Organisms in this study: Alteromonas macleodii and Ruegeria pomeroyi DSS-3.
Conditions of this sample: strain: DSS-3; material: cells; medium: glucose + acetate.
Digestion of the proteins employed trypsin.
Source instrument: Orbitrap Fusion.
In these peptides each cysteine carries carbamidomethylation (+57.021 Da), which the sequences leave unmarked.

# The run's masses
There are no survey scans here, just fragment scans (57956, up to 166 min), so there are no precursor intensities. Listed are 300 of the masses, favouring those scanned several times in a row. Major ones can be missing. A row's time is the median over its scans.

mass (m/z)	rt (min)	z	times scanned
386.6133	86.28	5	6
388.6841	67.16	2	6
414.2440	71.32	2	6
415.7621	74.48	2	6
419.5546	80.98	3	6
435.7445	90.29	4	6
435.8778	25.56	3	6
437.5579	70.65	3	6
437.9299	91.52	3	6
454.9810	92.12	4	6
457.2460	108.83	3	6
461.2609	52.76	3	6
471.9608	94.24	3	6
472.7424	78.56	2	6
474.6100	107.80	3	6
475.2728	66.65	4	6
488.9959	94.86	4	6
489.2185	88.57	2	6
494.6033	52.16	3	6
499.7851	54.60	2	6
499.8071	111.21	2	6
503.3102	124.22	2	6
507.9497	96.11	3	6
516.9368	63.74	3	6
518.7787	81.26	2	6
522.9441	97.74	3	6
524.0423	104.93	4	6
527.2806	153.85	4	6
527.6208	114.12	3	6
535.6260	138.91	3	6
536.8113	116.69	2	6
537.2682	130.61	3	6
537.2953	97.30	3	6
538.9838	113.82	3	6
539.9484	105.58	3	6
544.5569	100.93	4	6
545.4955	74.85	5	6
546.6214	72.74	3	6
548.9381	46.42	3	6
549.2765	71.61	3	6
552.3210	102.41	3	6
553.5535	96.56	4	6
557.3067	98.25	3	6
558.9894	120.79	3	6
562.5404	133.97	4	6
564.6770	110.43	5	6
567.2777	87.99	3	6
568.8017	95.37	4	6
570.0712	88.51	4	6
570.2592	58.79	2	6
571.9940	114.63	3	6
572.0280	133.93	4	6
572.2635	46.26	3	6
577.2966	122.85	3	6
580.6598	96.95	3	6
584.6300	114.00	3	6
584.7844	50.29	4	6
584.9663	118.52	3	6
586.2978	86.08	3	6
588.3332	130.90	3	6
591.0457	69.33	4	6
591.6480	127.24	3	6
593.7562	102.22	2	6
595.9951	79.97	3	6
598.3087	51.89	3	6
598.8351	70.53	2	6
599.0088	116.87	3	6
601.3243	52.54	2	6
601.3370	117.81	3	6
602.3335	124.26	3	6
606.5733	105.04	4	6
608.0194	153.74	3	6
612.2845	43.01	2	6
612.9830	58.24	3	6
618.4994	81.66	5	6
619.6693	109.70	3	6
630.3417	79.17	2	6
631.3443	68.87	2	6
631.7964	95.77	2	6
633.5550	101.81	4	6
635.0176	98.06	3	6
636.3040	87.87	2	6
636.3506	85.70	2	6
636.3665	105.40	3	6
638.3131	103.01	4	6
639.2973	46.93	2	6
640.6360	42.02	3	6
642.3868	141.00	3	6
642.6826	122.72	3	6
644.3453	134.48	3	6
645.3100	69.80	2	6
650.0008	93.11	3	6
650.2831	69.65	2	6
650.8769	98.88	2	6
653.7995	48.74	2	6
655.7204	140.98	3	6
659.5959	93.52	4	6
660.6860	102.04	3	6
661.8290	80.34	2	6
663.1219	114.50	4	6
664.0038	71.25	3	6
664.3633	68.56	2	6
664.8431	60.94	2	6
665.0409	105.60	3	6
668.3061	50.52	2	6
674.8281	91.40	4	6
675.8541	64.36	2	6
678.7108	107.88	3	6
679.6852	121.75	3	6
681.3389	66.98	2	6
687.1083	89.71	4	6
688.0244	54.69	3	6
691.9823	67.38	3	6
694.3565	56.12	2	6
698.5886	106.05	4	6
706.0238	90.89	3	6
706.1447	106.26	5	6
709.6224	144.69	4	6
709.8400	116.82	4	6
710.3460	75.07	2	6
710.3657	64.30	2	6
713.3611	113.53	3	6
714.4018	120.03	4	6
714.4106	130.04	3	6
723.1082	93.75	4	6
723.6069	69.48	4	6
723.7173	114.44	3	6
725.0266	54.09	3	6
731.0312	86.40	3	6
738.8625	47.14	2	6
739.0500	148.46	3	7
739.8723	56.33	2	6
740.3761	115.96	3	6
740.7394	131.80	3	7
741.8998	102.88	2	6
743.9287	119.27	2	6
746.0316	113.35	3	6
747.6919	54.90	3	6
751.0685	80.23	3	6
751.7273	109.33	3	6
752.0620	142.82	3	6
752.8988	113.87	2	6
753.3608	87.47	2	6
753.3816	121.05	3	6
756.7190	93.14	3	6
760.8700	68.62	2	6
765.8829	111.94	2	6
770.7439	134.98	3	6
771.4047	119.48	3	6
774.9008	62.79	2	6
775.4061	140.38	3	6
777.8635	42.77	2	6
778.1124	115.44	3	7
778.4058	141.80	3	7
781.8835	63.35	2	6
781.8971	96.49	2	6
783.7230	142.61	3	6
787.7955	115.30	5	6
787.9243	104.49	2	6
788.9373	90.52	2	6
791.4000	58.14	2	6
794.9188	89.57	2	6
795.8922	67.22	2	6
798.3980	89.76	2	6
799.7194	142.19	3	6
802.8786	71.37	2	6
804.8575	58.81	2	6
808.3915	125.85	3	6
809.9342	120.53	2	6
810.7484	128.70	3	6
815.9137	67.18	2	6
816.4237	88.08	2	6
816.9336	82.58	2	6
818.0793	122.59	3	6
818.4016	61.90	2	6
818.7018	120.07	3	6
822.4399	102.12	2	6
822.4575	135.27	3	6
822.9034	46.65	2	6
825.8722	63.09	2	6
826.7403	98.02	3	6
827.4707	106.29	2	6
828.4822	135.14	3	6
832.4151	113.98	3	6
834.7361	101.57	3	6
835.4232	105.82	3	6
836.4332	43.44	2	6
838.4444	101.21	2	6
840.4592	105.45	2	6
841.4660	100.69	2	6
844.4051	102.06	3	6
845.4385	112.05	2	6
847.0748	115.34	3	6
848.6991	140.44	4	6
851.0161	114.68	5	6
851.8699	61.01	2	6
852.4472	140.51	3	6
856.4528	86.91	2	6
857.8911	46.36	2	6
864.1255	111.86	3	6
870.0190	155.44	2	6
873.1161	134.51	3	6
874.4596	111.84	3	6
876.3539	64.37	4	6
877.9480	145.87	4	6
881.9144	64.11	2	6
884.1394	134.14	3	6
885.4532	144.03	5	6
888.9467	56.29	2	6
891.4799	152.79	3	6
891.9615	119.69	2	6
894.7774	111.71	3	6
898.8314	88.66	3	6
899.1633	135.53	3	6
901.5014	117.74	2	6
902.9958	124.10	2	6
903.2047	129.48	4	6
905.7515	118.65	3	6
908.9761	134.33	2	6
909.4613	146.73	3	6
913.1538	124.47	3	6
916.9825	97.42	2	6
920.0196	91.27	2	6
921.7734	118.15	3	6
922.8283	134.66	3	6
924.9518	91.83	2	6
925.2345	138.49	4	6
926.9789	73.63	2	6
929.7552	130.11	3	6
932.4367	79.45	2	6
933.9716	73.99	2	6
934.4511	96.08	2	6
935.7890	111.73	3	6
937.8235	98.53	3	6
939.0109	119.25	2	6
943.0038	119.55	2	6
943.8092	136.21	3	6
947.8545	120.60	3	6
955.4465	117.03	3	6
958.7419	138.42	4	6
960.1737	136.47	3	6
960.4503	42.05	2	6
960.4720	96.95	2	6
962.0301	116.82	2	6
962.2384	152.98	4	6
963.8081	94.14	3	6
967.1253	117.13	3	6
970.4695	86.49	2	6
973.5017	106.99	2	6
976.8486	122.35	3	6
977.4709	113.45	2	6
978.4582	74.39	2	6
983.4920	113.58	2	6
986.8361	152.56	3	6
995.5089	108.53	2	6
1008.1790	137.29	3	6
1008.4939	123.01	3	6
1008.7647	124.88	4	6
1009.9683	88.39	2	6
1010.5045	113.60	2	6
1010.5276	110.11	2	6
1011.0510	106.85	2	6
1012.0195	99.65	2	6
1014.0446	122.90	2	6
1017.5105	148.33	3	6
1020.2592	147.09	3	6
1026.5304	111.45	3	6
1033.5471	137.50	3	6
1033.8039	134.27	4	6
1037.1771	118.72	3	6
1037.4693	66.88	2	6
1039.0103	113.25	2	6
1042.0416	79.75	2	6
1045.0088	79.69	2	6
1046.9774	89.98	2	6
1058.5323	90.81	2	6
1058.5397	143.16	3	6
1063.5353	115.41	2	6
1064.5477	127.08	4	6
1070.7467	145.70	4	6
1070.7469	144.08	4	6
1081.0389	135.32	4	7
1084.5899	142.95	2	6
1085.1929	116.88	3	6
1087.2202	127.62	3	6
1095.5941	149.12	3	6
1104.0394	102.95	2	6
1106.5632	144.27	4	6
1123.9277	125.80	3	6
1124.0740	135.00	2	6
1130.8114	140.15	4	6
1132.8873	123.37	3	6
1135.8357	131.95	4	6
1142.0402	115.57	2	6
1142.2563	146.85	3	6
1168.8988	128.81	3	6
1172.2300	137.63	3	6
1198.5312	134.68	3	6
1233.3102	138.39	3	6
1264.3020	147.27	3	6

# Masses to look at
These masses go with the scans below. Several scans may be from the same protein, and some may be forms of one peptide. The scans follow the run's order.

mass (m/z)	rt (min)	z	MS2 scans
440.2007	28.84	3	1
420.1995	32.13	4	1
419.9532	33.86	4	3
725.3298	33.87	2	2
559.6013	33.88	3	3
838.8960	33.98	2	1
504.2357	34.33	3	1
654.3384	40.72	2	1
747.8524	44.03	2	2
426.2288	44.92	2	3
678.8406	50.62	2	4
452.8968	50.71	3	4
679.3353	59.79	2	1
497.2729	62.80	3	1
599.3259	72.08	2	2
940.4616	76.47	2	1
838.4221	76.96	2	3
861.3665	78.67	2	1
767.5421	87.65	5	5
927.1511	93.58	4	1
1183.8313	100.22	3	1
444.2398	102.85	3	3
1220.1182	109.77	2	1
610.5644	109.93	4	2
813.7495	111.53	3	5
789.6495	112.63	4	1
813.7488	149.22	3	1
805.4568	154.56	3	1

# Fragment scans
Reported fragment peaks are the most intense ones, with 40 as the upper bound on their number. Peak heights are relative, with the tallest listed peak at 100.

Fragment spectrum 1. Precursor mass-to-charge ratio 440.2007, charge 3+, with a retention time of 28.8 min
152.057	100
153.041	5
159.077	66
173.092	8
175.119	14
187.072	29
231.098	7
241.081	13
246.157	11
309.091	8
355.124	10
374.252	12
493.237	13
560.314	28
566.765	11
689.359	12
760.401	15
Peptide call: DAEENAEADKAR
Confidence in the match: high
Marked peaks:
175.119 → y1
246.157 → y2
374.252 → y3
560.314 → y5
689.359 → y6
760.401 → y7
566.765 → y10^2
187.072 → b2
493.237 → y9-H2O^2
159.077 → a2

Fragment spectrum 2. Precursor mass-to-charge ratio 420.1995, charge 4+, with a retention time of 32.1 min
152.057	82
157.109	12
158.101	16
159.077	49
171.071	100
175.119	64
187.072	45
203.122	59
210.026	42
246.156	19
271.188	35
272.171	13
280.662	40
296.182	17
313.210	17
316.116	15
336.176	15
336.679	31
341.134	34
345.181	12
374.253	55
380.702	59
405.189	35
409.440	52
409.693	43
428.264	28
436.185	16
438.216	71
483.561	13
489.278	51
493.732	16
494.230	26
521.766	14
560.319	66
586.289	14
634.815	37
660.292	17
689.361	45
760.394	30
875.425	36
Relative to scan 1, this peptide measures about 359.19 Da heavier. Shared peaks include scan 1's y1, y2, y3, y5, y6 and y7.
Peptide call: MVKDAEEN[Deamidated]AEADKAR
Confidence in the match: high
Marked peaks:
175.119 → y1
246.156 → y2
374.253 → y3
489.278 → y4
560.319 → y5
280.662 → y5^2
689.361 → y6
345.181 → y6^2
760.394 → y7
380.702 → y7^2
875.425 → y8
438.216 → y8^2
660.292 → y12^2
157.109 → y1-H2O
336.176 → y6-H2O^2
493.732 → y9-H2O^2
203.122 → a2
159.077 → internal DA-CO
187.072 → internal DA
316.116 → internal DAE

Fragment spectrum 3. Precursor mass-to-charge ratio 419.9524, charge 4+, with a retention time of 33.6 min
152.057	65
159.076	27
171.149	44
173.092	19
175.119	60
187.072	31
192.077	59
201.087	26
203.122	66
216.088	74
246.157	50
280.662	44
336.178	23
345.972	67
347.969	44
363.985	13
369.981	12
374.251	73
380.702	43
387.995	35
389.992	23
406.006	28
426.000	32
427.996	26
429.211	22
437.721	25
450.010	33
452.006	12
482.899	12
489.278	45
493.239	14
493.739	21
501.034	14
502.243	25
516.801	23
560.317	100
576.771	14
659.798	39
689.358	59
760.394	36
Against scan 2, the neutral mass is about 0.99 Da lighter. The peaks in common include scan 2's y2, y3, y4, y5, y5^2, y6, y7 and y7^2. Shifted by that mass, divided by the ion's charge: scan 2's y8^2 to 437.721, y12^2 to 659.798.
Peptide call: MVKDAEENAEADKAR
Confidence in the match: high
Marked peaks:
175.119 → y1
246.157 → y2
374.251 → y3
489.278 → y4
560.317 → y5
280.662 → y5^2
689.358 → y6
760.394 → y7
380.702 → y7^2
437.721 → y8^2
502.243 → y9^2
659.798 → y12^2
482.899 → y13^3
336.178 → y6-H2O^2
429.211 → y8-NH3^2
493.239 → y9-H2O^2
203.122 → a2
159.076 → internal DA-CO
173.092 → internal AE-CO
187.072 → internal DA
201.087 → internal AE

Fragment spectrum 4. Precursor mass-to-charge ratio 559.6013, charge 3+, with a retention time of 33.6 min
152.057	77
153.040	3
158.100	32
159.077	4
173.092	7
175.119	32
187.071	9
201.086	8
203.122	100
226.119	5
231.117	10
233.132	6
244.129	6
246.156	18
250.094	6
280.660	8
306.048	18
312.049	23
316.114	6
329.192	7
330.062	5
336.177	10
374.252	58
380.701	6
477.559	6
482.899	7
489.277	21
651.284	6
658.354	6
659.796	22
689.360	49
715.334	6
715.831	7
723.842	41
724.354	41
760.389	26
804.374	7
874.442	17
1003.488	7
Same neutral mass as scan 3, in a different charge state and at about the same time. Recurring here: scan 3's y3, y4, y5^2, y6, y7, y7^2, y12^2 and y13^3.
Peptide call: MVKDAEENAEADKAR
Confidence in the match: high
Marked peaks:
175.119 → y1
246.156 → y2
374.252 → y3
489.277 → y4
280.660 → y5^2
689.360 → y6
760.389 → y7
380.701 → y7^2
874.442 → y8
1003.488 → y9
659.796 → y12^2
723.842 → y13^2
482.899 → y13^3
231.117 → b2
336.177 → y6-H2O^2
651.284 → y12-NH3^2
715.334 → y13-NH3^2
203.122 → a2
159.077 → internal DA-CO
173.092 → internal AE-CO
187.071 → internal DA
201.086 → internal AE
244.129 → internal KD
316.114 → internal DAE
715.831 → y13-NH3^2 13C

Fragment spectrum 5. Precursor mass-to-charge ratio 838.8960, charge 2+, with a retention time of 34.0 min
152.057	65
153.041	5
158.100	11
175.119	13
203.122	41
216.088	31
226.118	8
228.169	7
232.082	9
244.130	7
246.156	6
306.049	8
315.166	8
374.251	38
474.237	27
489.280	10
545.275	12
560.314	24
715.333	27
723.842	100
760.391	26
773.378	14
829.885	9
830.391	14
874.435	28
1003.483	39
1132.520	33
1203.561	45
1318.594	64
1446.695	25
Same neutral mass as scan 3, at another charge and at about the same time. Recurring here: that scan's y1, y2, y3, y4, y5 and y7.
Peptide call: MVKDAEENAEADKAR
Confidence in the match: high
Marked peaks:
175.119 → y1
246.156 → y2
374.251 → y3
489.280 → y4
560.314 → y5
760.391 → y7
874.435 → y8
1003.483 → y9
1132.520 → y10
1203.561 → y11
1318.594 → y12
1446.695 → y13
723.842 → y13^2
773.378 → y14^2
474.237 → b4
545.275 → b5
715.333 → y13-NH3^2
203.122 → a2
829.885 → precursor-H2O^2
830.391 → precursor-NH3^2
228.169 → internal VK
244.130 → internal KD
315.166 → internal KDA

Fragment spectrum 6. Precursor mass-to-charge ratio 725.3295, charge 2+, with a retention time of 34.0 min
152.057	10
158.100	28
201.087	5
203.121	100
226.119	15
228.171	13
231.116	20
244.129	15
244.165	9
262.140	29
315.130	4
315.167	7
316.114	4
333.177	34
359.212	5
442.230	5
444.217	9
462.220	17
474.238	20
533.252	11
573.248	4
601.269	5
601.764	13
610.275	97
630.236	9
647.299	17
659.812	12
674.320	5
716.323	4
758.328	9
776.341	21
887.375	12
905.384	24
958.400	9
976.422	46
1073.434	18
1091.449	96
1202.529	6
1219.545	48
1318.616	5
Relative to scan 5, this peptide measures about 227.13 Da lighter. The peaks in common include scan 5's b4. Moved by the same mass: scan 5's y4 to 262.140 (y2 here), y5 to 333.177 (y3 here), y7 to 533.252 (y5 here), y8 to 647.299 (y6 here), y9 to 776.341 (y7 here).
Peptide call: MVKDAEENAEADK
Confidence in the match: high
Marked peaks:
262.140 → y2
333.177 → y3
462.220 → y4
533.252 → y5
647.299 → y6
776.341 → y7
905.384 → y8
976.422 → y9
1091.449 → y10
1219.545 → y11
610.275 → y11^2
1318.616 → y12
659.812 → y12^2
231.116 → b2
359.212 → b3
474.238 → b4
674.320 → b6
244.129 → y2-H2O
315.167 → y3-H2O
758.328 → y7-H2O
887.375 → y8-H2O
1073.434 → y10-H2O
601.269 → y11-H2O^2
601.764 → y11-NH3^2
203.121 → a2
716.323 → precursor-H2O^2
201.087 → internal AE
228.171 → internal VK
315.130 → internal ENA
316.114 → internal DAE

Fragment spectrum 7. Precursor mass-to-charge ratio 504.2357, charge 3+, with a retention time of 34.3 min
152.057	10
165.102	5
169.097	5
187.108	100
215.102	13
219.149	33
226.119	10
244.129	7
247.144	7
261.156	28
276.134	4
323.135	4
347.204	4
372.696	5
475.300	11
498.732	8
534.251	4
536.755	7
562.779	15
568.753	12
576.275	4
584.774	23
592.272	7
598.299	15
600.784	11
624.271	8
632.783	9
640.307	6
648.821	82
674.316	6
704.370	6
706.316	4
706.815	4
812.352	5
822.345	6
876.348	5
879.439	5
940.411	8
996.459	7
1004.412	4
Peptide call: VFQGEREM[Oxidation]AADNK
Confidence in the match: fairly high
Marked peaks:
261.156 → y2
568.753 → y10^2
632.783 → y11^2
706.316 → y12^2
247.144 → b2
244.129 → y2-NH3
536.755 → y10-CH4SO^2
600.784 → y11-CH4SO^2
624.271 → y11-NH3^2
674.316 → y12-CH4SO^2
219.149 → a2
347.204 → a3
706.815 → y12^2 13C

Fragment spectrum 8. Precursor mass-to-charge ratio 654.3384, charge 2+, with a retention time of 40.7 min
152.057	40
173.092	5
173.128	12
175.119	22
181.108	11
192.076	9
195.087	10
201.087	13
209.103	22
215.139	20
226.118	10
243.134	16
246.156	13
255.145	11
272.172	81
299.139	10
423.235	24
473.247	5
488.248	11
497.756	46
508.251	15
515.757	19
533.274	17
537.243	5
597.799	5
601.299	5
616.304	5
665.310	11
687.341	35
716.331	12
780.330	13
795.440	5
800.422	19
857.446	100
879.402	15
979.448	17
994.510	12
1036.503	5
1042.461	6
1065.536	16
Peptide call: LEAHGLAQSEPR
Confidence in the match: high
Marked peaks:
175.119 → y1
272.172 → y2
488.248 → y4
616.304 → y5
687.341 → y6
800.422 → y7
857.446 → y8
994.510 → y9
497.756 → y9^2
1065.536 → y10
533.274 → y10^2
597.799 → y11^2
243.134 → b2
508.251 → b5
1036.503 → b10
255.145 → y2-NH3
215.139 → a2
173.092 → internal EA-CO
181.108 → internal AH-CO
195.087 → internal HG
201.087 → internal EA
209.103 → internal AH

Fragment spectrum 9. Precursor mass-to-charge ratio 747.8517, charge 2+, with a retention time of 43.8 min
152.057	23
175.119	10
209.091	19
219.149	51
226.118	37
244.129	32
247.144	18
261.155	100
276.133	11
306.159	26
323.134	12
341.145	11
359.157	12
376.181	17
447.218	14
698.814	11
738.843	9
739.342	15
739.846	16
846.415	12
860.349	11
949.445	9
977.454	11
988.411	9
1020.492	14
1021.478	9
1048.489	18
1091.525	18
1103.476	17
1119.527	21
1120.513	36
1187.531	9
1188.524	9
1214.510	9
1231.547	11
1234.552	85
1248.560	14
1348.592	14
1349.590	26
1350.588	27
Peptide call: VFQGEREMAADNK
Confidence in the match: high
Marked peaks:
261.155 → y2
376.181 → y3
447.218 → y4
1120.513 → y10
1248.560 → y11
247.144 → b2
846.415 → b7
977.454 → b8
1048.489 → b9
1119.527 → b10
1234.552 → b11
1348.592 → b12
244.129 → y2-NH3
359.157 → y3-NH3
1103.476 → y10-NH3
1231.547 → y11-NH3
219.149 → a2
1020.492 → a9
1091.525 → a10
738.843 → precursor-H2O^2
739.342 → precursor-NH3^2
276.133 → internal FQ
739.846 → precursor-NH3^2 13C

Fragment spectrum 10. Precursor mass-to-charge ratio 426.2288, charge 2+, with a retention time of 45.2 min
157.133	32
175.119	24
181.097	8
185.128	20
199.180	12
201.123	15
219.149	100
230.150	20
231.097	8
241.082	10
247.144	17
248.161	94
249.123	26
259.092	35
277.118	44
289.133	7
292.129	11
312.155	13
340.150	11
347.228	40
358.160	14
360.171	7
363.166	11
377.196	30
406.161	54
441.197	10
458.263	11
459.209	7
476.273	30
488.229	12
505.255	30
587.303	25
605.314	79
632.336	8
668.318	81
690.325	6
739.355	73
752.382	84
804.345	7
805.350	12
Peptide call: VFEEVTK
Confidence in the match: high
Marked peaks:
248.161 → y2
347.228 → y3
476.273 → y4
605.314 → y5
752.382 → y6
247.144 → b2
230.150 → y2-H2O
458.263 → y4-H2O
587.303 → y5-H2O
219.149 → a2
201.123 → internal VT
231.097 → internal EE-CO
241.082 → internal EE-H2O
249.123 → internal FE-CO
259.092 → internal EE
277.118 → internal FE
340.150 → internal EEV-H2O
358.160 → internal EEV
406.161 → internal FEE
459.209 → internal EEVT
Probably co-isolated: IAYQAMR, charge 2, m/z 426.72; its peaks: y1 175.119, b2 185.128, y3 377.196, y4 505.255, y5 668.318, y6 739.355

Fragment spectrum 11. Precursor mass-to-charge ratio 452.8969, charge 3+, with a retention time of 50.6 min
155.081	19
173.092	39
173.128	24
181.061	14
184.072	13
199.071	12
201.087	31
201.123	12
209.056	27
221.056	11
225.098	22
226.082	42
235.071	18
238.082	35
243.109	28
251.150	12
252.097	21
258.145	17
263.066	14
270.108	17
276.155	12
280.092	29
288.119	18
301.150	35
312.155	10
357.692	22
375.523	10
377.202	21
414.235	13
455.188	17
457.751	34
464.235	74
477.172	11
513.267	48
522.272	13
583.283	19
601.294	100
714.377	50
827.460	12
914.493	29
Peptide call: NQAESLIHSTEK
Confidence in the match: high
Marked peaks:
276.155 → y2
377.202 → y3
464.235 → y4
601.294 → y5
301.150 → y5^2
714.377 → y6
357.692 → y6^2
827.460 → y7
414.235 → y7^2
914.493 → y8
457.751 → y8^2
522.272 → y9^2
243.109 → b2
258.145 → y2-H2O
583.283 → y5-H2O
513.267 → y9-H2O^2
225.098 → b2-H2O
226.082 → b2-NH3
173.092 → internal AE-CO
173.128 → internal SL-CO
201.087 → internal AE
201.123 → internal SL
251.150 → internal IH
270.108 → internal AES-H2O
288.119 → internal AES
455.188 → internal HSTE

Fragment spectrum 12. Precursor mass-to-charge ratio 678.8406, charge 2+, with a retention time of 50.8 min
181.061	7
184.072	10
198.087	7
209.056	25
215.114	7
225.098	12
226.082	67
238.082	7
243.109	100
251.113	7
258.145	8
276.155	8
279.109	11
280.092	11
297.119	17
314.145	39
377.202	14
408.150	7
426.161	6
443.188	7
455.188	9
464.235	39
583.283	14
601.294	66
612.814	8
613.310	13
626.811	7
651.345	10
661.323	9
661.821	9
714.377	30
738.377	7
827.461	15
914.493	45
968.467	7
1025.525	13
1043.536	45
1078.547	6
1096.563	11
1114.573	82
The same neutral mass as scan 11, at another charge and at about the same time. Shared peaks include that scan's b2, y2, y3, y4, y5, y6, y7 and y8.
Peptide call: NQAESLIHSTEK
Confidence in the match: high
Marked peaks:
276.155 → y2
377.202 → y3
464.235 → y4
601.294 → y5
714.377 → y6
827.461 → y7
914.493 → y8
1043.536 → y9
1114.573 → y10
243.109 → b2
314.145 → b3
443.188 → b4
258.145 → y2-H2O
583.283 → y5-H2O
1025.525 → y9-H2O
1096.563 → y10-H2O
612.814 → y11-H2O^2
613.310 → y11-NH3^2
225.098 → b2-H2O
226.082 → b2-NH3
297.119 → b3-NH3
426.161 → b4-NH3
738.377 → b7-H2O
215.114 → a2
455.188 → internal HSTE

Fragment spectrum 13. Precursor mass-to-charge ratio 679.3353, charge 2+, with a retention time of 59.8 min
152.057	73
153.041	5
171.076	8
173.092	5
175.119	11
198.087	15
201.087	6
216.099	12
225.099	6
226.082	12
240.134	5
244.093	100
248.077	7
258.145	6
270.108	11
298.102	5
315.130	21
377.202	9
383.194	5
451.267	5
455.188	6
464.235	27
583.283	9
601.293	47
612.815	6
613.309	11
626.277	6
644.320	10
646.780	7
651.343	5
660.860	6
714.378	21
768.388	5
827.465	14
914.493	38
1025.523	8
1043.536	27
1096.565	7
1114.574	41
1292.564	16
Against scan 11, the neutral mass is about 0.99 Da heavier. The peaks in common include scan 11's y3, y4, y5, y6, y7 and y8. Shifted by that mass: scan 11's b2 to 244.093.
Peptide call: N[Deamidated]QAESLIHSTEK
Confidence in the match: medium
Also possible: NQ[Deamidated]AESLIHSTEK, very low
Marked peaks (top candidate):
377.202 → y3
464.235 → y4
601.293 → y5
714.378 → y6
827.465 → y7
914.493 → y8
1043.536 → y9
1114.574 → y10
244.093 → b2
315.130 → b3
258.145 → y2-H2O
583.283 → y5-H2O
1025.523 → y9-H2O
1096.565 → y10-H2O
612.815 → y11-H2O^2
613.309 → y11-NH3^2
226.082 → b2-H2O
298.102 → b3-NH3
626.277 → b6-H2O
216.099 → a2
173.092 → internal AE-CO
201.087 → internal AE
225.099 → internal HS
451.267 → internal SLIH
455.188 → internal HSTE

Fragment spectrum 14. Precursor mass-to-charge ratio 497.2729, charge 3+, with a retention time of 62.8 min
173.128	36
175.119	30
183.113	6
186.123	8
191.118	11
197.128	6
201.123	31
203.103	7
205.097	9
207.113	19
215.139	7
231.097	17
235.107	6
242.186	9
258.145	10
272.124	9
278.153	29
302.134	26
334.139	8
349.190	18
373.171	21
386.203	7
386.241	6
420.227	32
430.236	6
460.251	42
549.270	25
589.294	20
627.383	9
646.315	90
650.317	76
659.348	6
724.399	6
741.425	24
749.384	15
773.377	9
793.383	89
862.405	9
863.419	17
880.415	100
Peptide call: IKSGLQNVTEAAMK
Confidence in the match: high
Marked peaks:
278.153 → y2
349.190 → y3
420.227 → y4
549.270 → y5
650.317 → y6
749.384 → y7
242.186 → b2
386.241 → b4
627.383 → b6
741.425 → b7
724.399 → b7-NH3
258.145 → internal SGL
272.124 → internal EAA
302.134 → internal TEA
373.171 → internal TEAA
386.203 → internal SGLQ
Probably co-isolated: ISFGEGVER, charge 2, m/z 497.25; its peaks: y1 175.119, b2 201.123, y4 460.251, y5 589.294, y6 646.315, y7 793.383, y8 880.415

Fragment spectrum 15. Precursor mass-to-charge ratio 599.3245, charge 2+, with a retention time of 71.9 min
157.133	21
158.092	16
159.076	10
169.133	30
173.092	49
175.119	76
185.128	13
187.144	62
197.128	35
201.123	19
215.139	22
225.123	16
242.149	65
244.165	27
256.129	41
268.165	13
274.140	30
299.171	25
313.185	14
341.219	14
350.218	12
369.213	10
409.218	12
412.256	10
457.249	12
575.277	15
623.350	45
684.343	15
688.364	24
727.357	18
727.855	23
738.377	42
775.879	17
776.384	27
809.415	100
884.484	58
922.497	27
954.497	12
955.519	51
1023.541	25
Peptide call: TATIADTIYAR via the M+2 peak
Confidence in the match: high
Marked peaks:
175.119 → y1
409.218 → y3
623.350 → y5
738.377 → y6
809.415 → y7
922.497 → y8
1023.541 → y9
173.092 → b2
274.140 → b3
158.092 → y1-NH3
256.129 → b3-H2O
369.213 → b4-H2O
157.133 → internal IA-CO
185.128 → internal IA
187.144 → internal TI-CO
197.128 → internal TI-H2O
215.139 → internal TI

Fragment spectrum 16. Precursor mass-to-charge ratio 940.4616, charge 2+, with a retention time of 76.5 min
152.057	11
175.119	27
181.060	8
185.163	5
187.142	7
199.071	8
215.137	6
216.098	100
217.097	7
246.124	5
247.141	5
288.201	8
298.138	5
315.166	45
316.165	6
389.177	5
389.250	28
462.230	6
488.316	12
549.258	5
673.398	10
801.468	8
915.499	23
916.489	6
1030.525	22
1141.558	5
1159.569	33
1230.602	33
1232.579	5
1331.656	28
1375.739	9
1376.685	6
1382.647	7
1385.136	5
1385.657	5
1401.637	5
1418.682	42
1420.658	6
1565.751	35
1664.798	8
Peptide call: SQVFSTAEDNQNAVTIR
Confidence in the match: high
Marked peaks:
175.119 → y1
288.201 → y2
389.250 → y3
488.316 → y4
673.398 → y6
915.499 → y8
1030.525 → y9
1159.569 → y10
1230.602 → y11
1331.656 → y12
1418.682 → y13
1565.751 → y14
216.098 → b2
315.166 → b3
462.230 → b4
1141.558 → y10-H2O
199.071 → b2-NH3
298.138 → b3-NH3
187.142 → internal TI-CO
215.137 → internal TI
247.141 → internal VF

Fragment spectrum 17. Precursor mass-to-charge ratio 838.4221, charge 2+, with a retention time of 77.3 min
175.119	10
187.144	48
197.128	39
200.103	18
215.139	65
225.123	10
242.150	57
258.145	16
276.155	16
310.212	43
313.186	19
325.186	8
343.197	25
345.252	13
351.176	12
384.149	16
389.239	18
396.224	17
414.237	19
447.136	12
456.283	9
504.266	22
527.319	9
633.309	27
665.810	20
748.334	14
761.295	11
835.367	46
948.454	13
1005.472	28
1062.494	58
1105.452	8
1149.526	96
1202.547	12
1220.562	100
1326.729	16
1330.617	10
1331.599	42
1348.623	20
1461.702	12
Peptide call: ITIQASGGLSDEDIEK
Confidence in the match: high
Marked peaks:
276.155 → y2
389.239 → y3
504.266 → y4
633.309 → y5
748.334 → y6
835.367 → y7
948.454 → y8
1005.472 → y9
1062.494 → y10
1149.526 → y11
1220.562 → y12
1348.623 → y13
1461.702 → y14
215.139 → b2
456.283 → b4
527.319 → b5
258.145 → y2-H2O
1202.547 → y12-H2O
1330.617 → y13-H2O
1331.599 → y13-NH3
665.810 → y13-H2O^2
197.128 → b2-H2O
310.212 → b3-H2O
187.144 → a2
200.103 → internal QA
242.150 → internal IQ
313.186 → internal IQA
325.186 → internal TIQ-H2O
343.197 → internal TIQ
414.237 → internal TIQA
447.136 → internal SDED

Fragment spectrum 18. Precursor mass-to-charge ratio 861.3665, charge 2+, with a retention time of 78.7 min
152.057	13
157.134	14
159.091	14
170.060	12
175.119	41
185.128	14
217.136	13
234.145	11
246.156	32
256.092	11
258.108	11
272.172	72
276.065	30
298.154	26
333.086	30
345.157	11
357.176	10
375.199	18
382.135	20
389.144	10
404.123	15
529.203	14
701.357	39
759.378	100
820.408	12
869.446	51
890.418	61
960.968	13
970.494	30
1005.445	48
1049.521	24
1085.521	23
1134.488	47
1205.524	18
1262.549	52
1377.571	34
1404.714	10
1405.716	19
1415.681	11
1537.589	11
Peptide call: LACDGAEDMPTWEAR
Confidence in the match: high
Marked peaks:
175.119 → y1
246.156 → y2
375.199 → y3
759.378 → y6
890.418 → y7
1005.445 → y8
1134.488 → y9
1205.524 → y10
1262.549 → y11
1377.571 → y12
1537.589 → y13
185.128 → b2
345.157 → b3
157.134 → a2
258.108 → internal GAE
276.065 → internal CD
333.086 → internal CDG
404.123 → internal ACDG
159.091 → immonium W
Probably co-isolated: QGSGSFVTYQLDSKDTPAPGSVGER, charge 3, m/z 861.75; its peaks: y7 701.357, y9 869.446, y10 970.494, y11 1085.521, y14 1415.681

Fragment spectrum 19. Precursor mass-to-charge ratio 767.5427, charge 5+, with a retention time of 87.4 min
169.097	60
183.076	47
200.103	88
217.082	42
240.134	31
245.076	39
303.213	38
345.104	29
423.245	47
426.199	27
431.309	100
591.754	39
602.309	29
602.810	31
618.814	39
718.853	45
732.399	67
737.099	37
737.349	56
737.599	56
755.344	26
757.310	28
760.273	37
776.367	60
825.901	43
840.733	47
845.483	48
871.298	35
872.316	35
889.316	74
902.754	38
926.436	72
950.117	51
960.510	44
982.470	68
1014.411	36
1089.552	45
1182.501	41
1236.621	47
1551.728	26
Peptide call: AQSEGGDDEPAAADARPSDDDIVDAEFEDLGEDKRK
Confidence in the match: fairly high
Marked peaks:
303.213 → y2
431.309 → y3
732.399 → y6
845.483 → y7
423.245 → y7^2
960.510 → y8
1089.552 → y9
1236.621 → y10
618.814 → y10^2
718.853 → y12^2
1551.728 → y13
776.367 → y13^2
825.901 → y14^2
840.733 → y22^3
902.754 → y24^3
926.436 → y25^3
950.117 → y26^3
982.470 → y27^3
200.103 → b2
760.273 → b8
889.316 → b9
183.076 → b2-NH3
871.298 → b9-H2O
169.097 → internal PA
217.082 → internal SE
240.134 → internal PAA
245.076 → internal DE
345.104 → internal GGDD
426.199 → internal PAAAD

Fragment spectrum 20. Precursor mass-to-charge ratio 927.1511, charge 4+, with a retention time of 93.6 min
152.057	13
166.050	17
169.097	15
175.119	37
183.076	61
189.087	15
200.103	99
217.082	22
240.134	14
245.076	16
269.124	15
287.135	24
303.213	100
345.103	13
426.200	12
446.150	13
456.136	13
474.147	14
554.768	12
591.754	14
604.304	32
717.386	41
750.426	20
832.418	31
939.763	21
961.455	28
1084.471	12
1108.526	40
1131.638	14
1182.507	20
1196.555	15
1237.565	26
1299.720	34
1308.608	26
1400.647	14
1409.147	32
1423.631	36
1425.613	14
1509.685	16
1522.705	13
Compared with scan 19, this peptide measures about 128.10 Da lighter. Shared peaks include that scan's b2. Moved by the same mass: that scan's y3 to 303.213 (y2 here), y6 to 604.304 (y5 here), y7 to 717.386 (y6 here), y8 to 832.418 (y7 here), y9 to 961.455 (y8 here).
Peptide call: AQSEGGDDEPAAADARPSDDDIVDAEFEDLGEDKR
Confidence in the match: fairly high
Marked peaks:
175.119 → y1
303.213 → y2
604.304 → y5
717.386 → y6
832.418 → y7
961.455 → y8
1108.526 → y9
554.768 → y9^2
1237.565 → y10
1308.608 → y11
1423.631 → y12
1522.705 → y13
1196.555 → y21^2
1409.147 → y26^2
939.763 → y26^3
200.103 → b2
287.135 → b3
1400.647 → y26-NH3^2
183.076 → b2-NH3
269.124 → b3-H2O
169.097 → internal PA
189.087 → internal SE-CO
217.082 → internal SE
240.134 → internal PAA
245.076 → internal DE
345.103 → internal GGDD
426.200 → internal PAAAD

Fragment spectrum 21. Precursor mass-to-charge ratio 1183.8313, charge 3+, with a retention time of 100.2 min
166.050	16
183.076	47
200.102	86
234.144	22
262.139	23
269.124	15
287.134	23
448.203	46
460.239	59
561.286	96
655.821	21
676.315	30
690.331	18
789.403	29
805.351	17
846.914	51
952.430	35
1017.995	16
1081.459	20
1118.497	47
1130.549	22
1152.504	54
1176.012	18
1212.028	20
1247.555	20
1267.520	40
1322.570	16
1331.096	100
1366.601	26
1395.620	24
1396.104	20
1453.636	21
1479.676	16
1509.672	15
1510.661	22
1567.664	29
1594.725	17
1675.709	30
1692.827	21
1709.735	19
Relative to scan 20, this peptide measures about 156.10 Da lighter. Recurring here: that scan's b2 and b3. Shifted by that mass: that scan's y5 to 448.203 (y4 here), y6 to 561.286 (y5 here), y7 to 676.315 (y6 here), y8 to 805.351 (y7 here), y9 to 952.430 (y8 here).
Peptide call: AQSEGGDDEPAAADARPSDDDIVDAEFEDLGEDK
Confidence in the match: high
Marked peaks:
262.139 → y2
448.203 → y4
561.286 → y5
676.315 → y6
805.351 → y7
952.430 → y8
1081.459 → y9
1152.504 → y10
1267.520 → y11
1366.601 → y12
1479.676 → y13
1594.725 → y14
1709.735 → y15
1118.497 → y20^2
1176.012 → y21^2
1331.096 → y25^2
1395.620 → y26^2
1510.661 → y28^2
1567.664 → y30^2
1675.709 → y32^2
200.102 → b2
287.134 → b3
1322.570 → y25-NH3^2
183.076 → b2-NH3
269.124 → b3-H2O

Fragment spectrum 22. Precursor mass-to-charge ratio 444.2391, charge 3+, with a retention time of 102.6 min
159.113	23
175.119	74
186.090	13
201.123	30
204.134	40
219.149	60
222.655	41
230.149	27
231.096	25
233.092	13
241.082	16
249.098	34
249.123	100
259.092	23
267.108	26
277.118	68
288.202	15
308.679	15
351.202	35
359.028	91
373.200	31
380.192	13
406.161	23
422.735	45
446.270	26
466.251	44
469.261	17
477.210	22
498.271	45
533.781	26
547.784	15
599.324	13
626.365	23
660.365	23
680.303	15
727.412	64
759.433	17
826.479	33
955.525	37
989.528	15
Against scan 10, this peptide measures about 479.25 Da heavier. Shifted by that mass: that scan's y2 to 727.412 (y6 here), y3 to 826.479 (y7 here), y4 to 955.525 (y8 here).
Peptide call: VFEEVTKFFGK
Confidence in the match: high
Marked peaks:
204.134 → y2
351.202 → y3
498.271 → y4
626.365 → y5
727.412 → y6
826.479 → y7
955.525 → y8
469.261 → y8-H2O^2
533.781 → y9-H2O^2
219.149 → a2
406.161 → internal FEE

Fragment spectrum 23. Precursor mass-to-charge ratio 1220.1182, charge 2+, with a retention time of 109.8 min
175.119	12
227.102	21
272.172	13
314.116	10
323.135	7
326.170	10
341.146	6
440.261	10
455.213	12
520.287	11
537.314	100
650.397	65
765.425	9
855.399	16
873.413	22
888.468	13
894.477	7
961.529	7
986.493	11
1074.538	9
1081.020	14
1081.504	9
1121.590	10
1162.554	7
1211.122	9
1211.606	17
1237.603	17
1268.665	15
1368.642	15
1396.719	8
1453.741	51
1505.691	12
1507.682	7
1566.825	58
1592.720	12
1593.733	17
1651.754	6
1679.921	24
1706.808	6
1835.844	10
Peptide call: EMAADNKILGQFNLEDIPPAPR
Confidence in the match: high
Marked peaks:
175.119 → y1
272.172 → y2
440.261 → y4
537.314 → y5
650.397 → y6
765.425 → y7
1121.590 → y10
1268.665 → y11
1396.719 → y12
1453.741 → y13
1566.825 → y14
1679.921 → y15
961.529 → y17^2
873.413 → b8
986.493 → b9
520.287 → y5-NH3
314.116 → b3-H2O
855.399 → b8-H2O
1211.122 → precursor-H2O^2
1211.606 → precursor-NH3^2
326.170 → internal DIP
455.213 → internal EDIP

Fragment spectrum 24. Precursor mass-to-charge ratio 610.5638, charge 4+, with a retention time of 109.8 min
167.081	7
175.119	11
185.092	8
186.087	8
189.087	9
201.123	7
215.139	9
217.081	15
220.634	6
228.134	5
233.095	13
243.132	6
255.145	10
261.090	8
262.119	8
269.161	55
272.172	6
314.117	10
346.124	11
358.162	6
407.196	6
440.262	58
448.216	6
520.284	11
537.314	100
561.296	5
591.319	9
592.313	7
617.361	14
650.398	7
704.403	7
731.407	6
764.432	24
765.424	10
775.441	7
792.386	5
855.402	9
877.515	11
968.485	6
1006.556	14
Same neutral mass as scan 23, at another charge and at about the same time. The peaks in common include that scan's y1, y2, y4, y5, y6 and y7.
Peptide call: EMAADNKILGQFNLEDIPPAPR
Confidence in the match: fairly high
Marked peaks:
175.119 → y1
272.172 → y2
440.262 → y4
220.634 → y4^2
537.314 → y5
269.161 → y5^2
650.398 → y6
765.424 → y7
561.296 → y10^2
261.090 → b2
255.145 → y2-NH3
520.284 → y5-NH3
314.117 → b3-H2O
855.402 → b8-H2O
968.485 → b9-H2O
233.095 → a2
186.087 → internal GQ
215.139 → internal LE-CO
228.134 → internal NL
243.132 → internal LE
262.119 → internal FN
358.162 → internal LED
Probably co-isolated: GKQAEGDLEQALALMEK, charge 3, m/z 610.98; its peaks: y3 407.196, y5 591.319, y6 704.403, y7 775.441

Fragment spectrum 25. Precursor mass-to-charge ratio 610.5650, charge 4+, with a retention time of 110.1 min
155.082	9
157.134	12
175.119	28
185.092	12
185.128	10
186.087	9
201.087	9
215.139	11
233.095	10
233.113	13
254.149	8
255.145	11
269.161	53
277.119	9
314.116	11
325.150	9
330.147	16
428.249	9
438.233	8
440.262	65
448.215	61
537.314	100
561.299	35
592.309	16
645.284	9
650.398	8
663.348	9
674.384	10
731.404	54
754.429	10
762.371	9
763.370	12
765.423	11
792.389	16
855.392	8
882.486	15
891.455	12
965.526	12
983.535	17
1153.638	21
The same precursor as scan 24 and at about the same time. Shared peaks include that scan's y1, y4, y5, y5^2, y6, y7 and y10^2.
Peptide call: EMAADNKILGQFNLEDIPPAPR
Confidence in the match: fairly high
Marked peaks:
175.119 → y1
440.262 → y4
537.314 → y5
269.161 → y5^2
650.398 → y6
765.423 → y7
561.299 → y10^2
255.145 → y2-NH3
314.116 → b3-H2O
233.095 → a2
186.087 → internal GQ
Probably co-isolated: ALIRPMAETLGLLGSER, charge 3, m/z 609.68; its peaks: b2 185.128, y4 448.215, y6 674.384, y7 731.404, b8 882.486, b9 983.535, b11 1153.638

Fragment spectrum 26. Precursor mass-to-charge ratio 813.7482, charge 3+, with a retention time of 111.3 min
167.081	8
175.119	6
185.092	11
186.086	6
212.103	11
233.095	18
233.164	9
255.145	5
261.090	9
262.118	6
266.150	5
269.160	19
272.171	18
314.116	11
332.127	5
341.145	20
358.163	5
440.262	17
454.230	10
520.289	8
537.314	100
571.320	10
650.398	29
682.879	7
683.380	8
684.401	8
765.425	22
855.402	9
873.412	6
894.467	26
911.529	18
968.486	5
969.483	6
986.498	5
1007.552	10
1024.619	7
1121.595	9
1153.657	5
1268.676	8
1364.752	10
Same neutral mass as scan 23, at another charge. Recurring here: that scan's b9, y1, y2, y4, y5, y6, y7 and y10.
Peptide call: EMAADNKILGQFNLEDIPPAPR
Confidence in the match: high
Marked peaks:
175.119 → y1
272.171 → y2
440.262 → y4
537.314 → y5
269.160 → y5^2
650.398 → y6
765.425 → y7
894.467 → y8
1007.552 → y9
1121.595 → y10
261.090 → b2
332.127 → b3
873.412 → b8
986.498 → b9
255.145 → y2-NH3
520.289 → y5-NH3
314.116 → b3-H2O
855.402 → b8-H2O
968.486 → b9-H2O
233.095 → a2
186.086 → internal GQ
262.118 → internal FN
266.150 → internal PPA
358.163 → internal LED

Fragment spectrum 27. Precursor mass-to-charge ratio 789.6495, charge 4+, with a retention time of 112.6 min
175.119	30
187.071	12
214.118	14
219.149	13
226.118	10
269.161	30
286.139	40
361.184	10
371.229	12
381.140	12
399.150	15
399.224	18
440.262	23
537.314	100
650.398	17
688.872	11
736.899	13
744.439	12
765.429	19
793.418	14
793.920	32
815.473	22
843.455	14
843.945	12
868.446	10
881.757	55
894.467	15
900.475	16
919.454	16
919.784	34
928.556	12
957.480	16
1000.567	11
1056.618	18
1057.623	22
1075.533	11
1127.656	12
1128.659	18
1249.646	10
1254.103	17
Relative to scan 25, this peptide measures about 716.34 Da heavier. The peaks in common include scan 25's y1, y4, y5, y5^2, y6 and y7.
Peptide call: VFQGEREMAADNKILGQFNLEDIPPAPR
Confidence in the match: low
Marked peaks:
175.119 → y1
440.262 → y4
537.314 → y5
269.161 → y5^2
650.398 → y6
765.429 → y7
894.467 → y8
219.149 → a2
Probably co-isolated: EGETFNVNGDTAAGAIAAALKADR, charge 3, m/z 788.06; its peaks: b2 187.071, y3 361.184, y7 744.439, y8 815.473, y9 928.556, y11 1056.618, y12 1127.656

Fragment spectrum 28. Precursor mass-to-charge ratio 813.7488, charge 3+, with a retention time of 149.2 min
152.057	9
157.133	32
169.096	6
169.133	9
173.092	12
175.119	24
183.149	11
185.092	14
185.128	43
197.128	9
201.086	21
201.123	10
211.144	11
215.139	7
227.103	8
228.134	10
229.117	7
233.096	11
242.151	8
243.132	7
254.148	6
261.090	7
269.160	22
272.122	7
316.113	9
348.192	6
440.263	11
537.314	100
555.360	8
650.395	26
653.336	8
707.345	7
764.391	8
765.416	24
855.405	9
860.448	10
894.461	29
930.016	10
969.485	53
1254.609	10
The same neutral mass as scan 24, in a different charge state, but 39 min later. The peaks in common include that scan's b2, y1, y4, y5, y5^2, y6 and y7.
Peptide call: EMAADNKILGQFNLEDIPPAPR
Confidence in the match: fairly high
Marked peaks:
175.119 → y1
440.263 → y4
537.314 → y5
269.160 → y5^2
650.395 → y6
765.416 → y7
894.461 → y8
261.090 → b2
855.405 → b8-H2O
969.485 → b9-NH3
764.391 → b14-H2O^2
233.096 → a2
169.096 → internal PA
183.149 → internal IP-CO
201.123 → internal DI-CO
211.144 → internal IP
215.139 → internal LE-CO
228.134 → internal NL
229.117 → internal DI
243.132 → internal LE

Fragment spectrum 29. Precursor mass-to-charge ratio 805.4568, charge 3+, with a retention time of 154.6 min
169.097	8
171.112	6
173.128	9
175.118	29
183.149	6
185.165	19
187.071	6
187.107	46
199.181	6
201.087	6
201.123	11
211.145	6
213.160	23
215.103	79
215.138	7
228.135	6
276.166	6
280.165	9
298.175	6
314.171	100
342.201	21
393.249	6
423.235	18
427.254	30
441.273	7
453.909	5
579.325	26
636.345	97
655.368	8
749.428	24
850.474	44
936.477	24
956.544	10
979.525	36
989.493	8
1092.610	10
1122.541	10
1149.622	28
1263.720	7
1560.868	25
Peptide call: DVVLLDVTPLSLGIETLGGVFTR
Confidence in the match: high
Marked peaks:
175.118 → y1
276.166 → y2
423.235 → y3
579.325 → y5
636.345 → y6
749.428 → y7
850.474 → y8
979.525 → y9
1092.610 → y10
1149.622 → y11
215.103 → b2
314.171 → b3
427.254 → b4
655.368 → b6
187.107 → a2
171.112 → internal LG
173.128 → internal VT-CO
183.149 → internal PL-CO
185.165 → internal VL-CO
201.123 → internal VT
211.145 → internal PL
213.160 → internal VL
215.138 → internal TL
228.135 → internal LGG
280.165 → internal VTP-H2O
298.175 → internal VTP
342.201 → internal LLD
441.273 → internal VLLD

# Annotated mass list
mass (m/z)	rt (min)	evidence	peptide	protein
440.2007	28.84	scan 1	DAEENAEADKAR	dnaK
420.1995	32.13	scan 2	MVKDAEEN[Deamidated]AEADKAR	dnaK
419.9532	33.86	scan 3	MVKDAEENAEADKAR	dnaK
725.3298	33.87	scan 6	MVKDAEENAEADK	dnaK
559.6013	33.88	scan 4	MVKDAEENAEADKAR	dnaK
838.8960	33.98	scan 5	MVKDAEENAEADKAR	dnaK
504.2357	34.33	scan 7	VFQGEREM[Oxidation]AADNK	dnaK
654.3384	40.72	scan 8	LEAHGLAQSEPR	Transcriptional regulator, GntR family (Q5LN72)
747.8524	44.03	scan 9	VFQGEREMAADNK	dnaK
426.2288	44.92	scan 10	VFEEVTK	dnaK
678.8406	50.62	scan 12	NQAESLIHSTEK	dnaK
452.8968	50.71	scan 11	NQAESLIHSTEK	dnaK
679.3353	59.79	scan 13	N[Deamidated]QAESLIHSTEK (site uncertain)	dnaK
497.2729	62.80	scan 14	IKSGLQNVTEAAMK	dnaK
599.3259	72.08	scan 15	TATIADTIYAR via the M+2 peak	Transcriptional regulator, GntR family (Q5LN72)
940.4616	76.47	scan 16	SQVFSTAEDNQNAVTIR	dnaK
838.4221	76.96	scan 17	ITIQASGGLSDEDIEK	dnaK
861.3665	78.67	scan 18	LACDGAEDMPTWEAR	Transcriptional regulator, GntR family (Q5LN72)
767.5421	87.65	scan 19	AQSEGGDDEPAAADARPSDDDIVDAEFEDLGEDKRK	dnaK
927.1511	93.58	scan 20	AQSEGGDDEPAAADARPSDDDIVDAEFEDLGEDKR	dnaK
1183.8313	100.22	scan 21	AQSEGGDDEPAAADARPSDDDIVDAEFEDLGEDK	dnaK
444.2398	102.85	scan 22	VFEEVTKFFGK	dnaK
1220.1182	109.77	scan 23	EMAADNKILGQFNLEDIPPAPR	dnaK
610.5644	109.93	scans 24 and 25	EMAADNKILGQFNLEDIPPAPR	dnaK
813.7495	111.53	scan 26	EMAADNKILGQFNLEDIPPAPR	dnaK
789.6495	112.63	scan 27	VFQGEREMAADNKILGQFNLEDIPPAPR (uncertain)	dnaK, if the peptide is right
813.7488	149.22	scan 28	EMAADNKILGQFNLEDIPPAPR	dnaK
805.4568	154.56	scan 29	DVVLLDVTPLSLGIETLGGVFTR	dnaK

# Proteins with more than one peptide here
- Scans 1, 2, 3, 4, 5, 6, 7, 9, 10, 11, 12, 13, 14, 16, 17, 19, 20, 21, 22, 23, 24, 25, 26, 28 and 29: 15 peptides of Chaperone protein DnaK (dnaK, Q5LWJ6). These scans cover residues 344-354, 383-405, 418-462, 494-524, 532-543, 581-594 and 602-637 of its 637 residues. Scan 27 may belong here too.
- Scans 8, 15 and 18: 3 peptides of Transcriptional regulator, GntR family (SPO3340, Q5LN72). These scans cover residues 2-12, 51-62 and 110-124 of its 199 residues.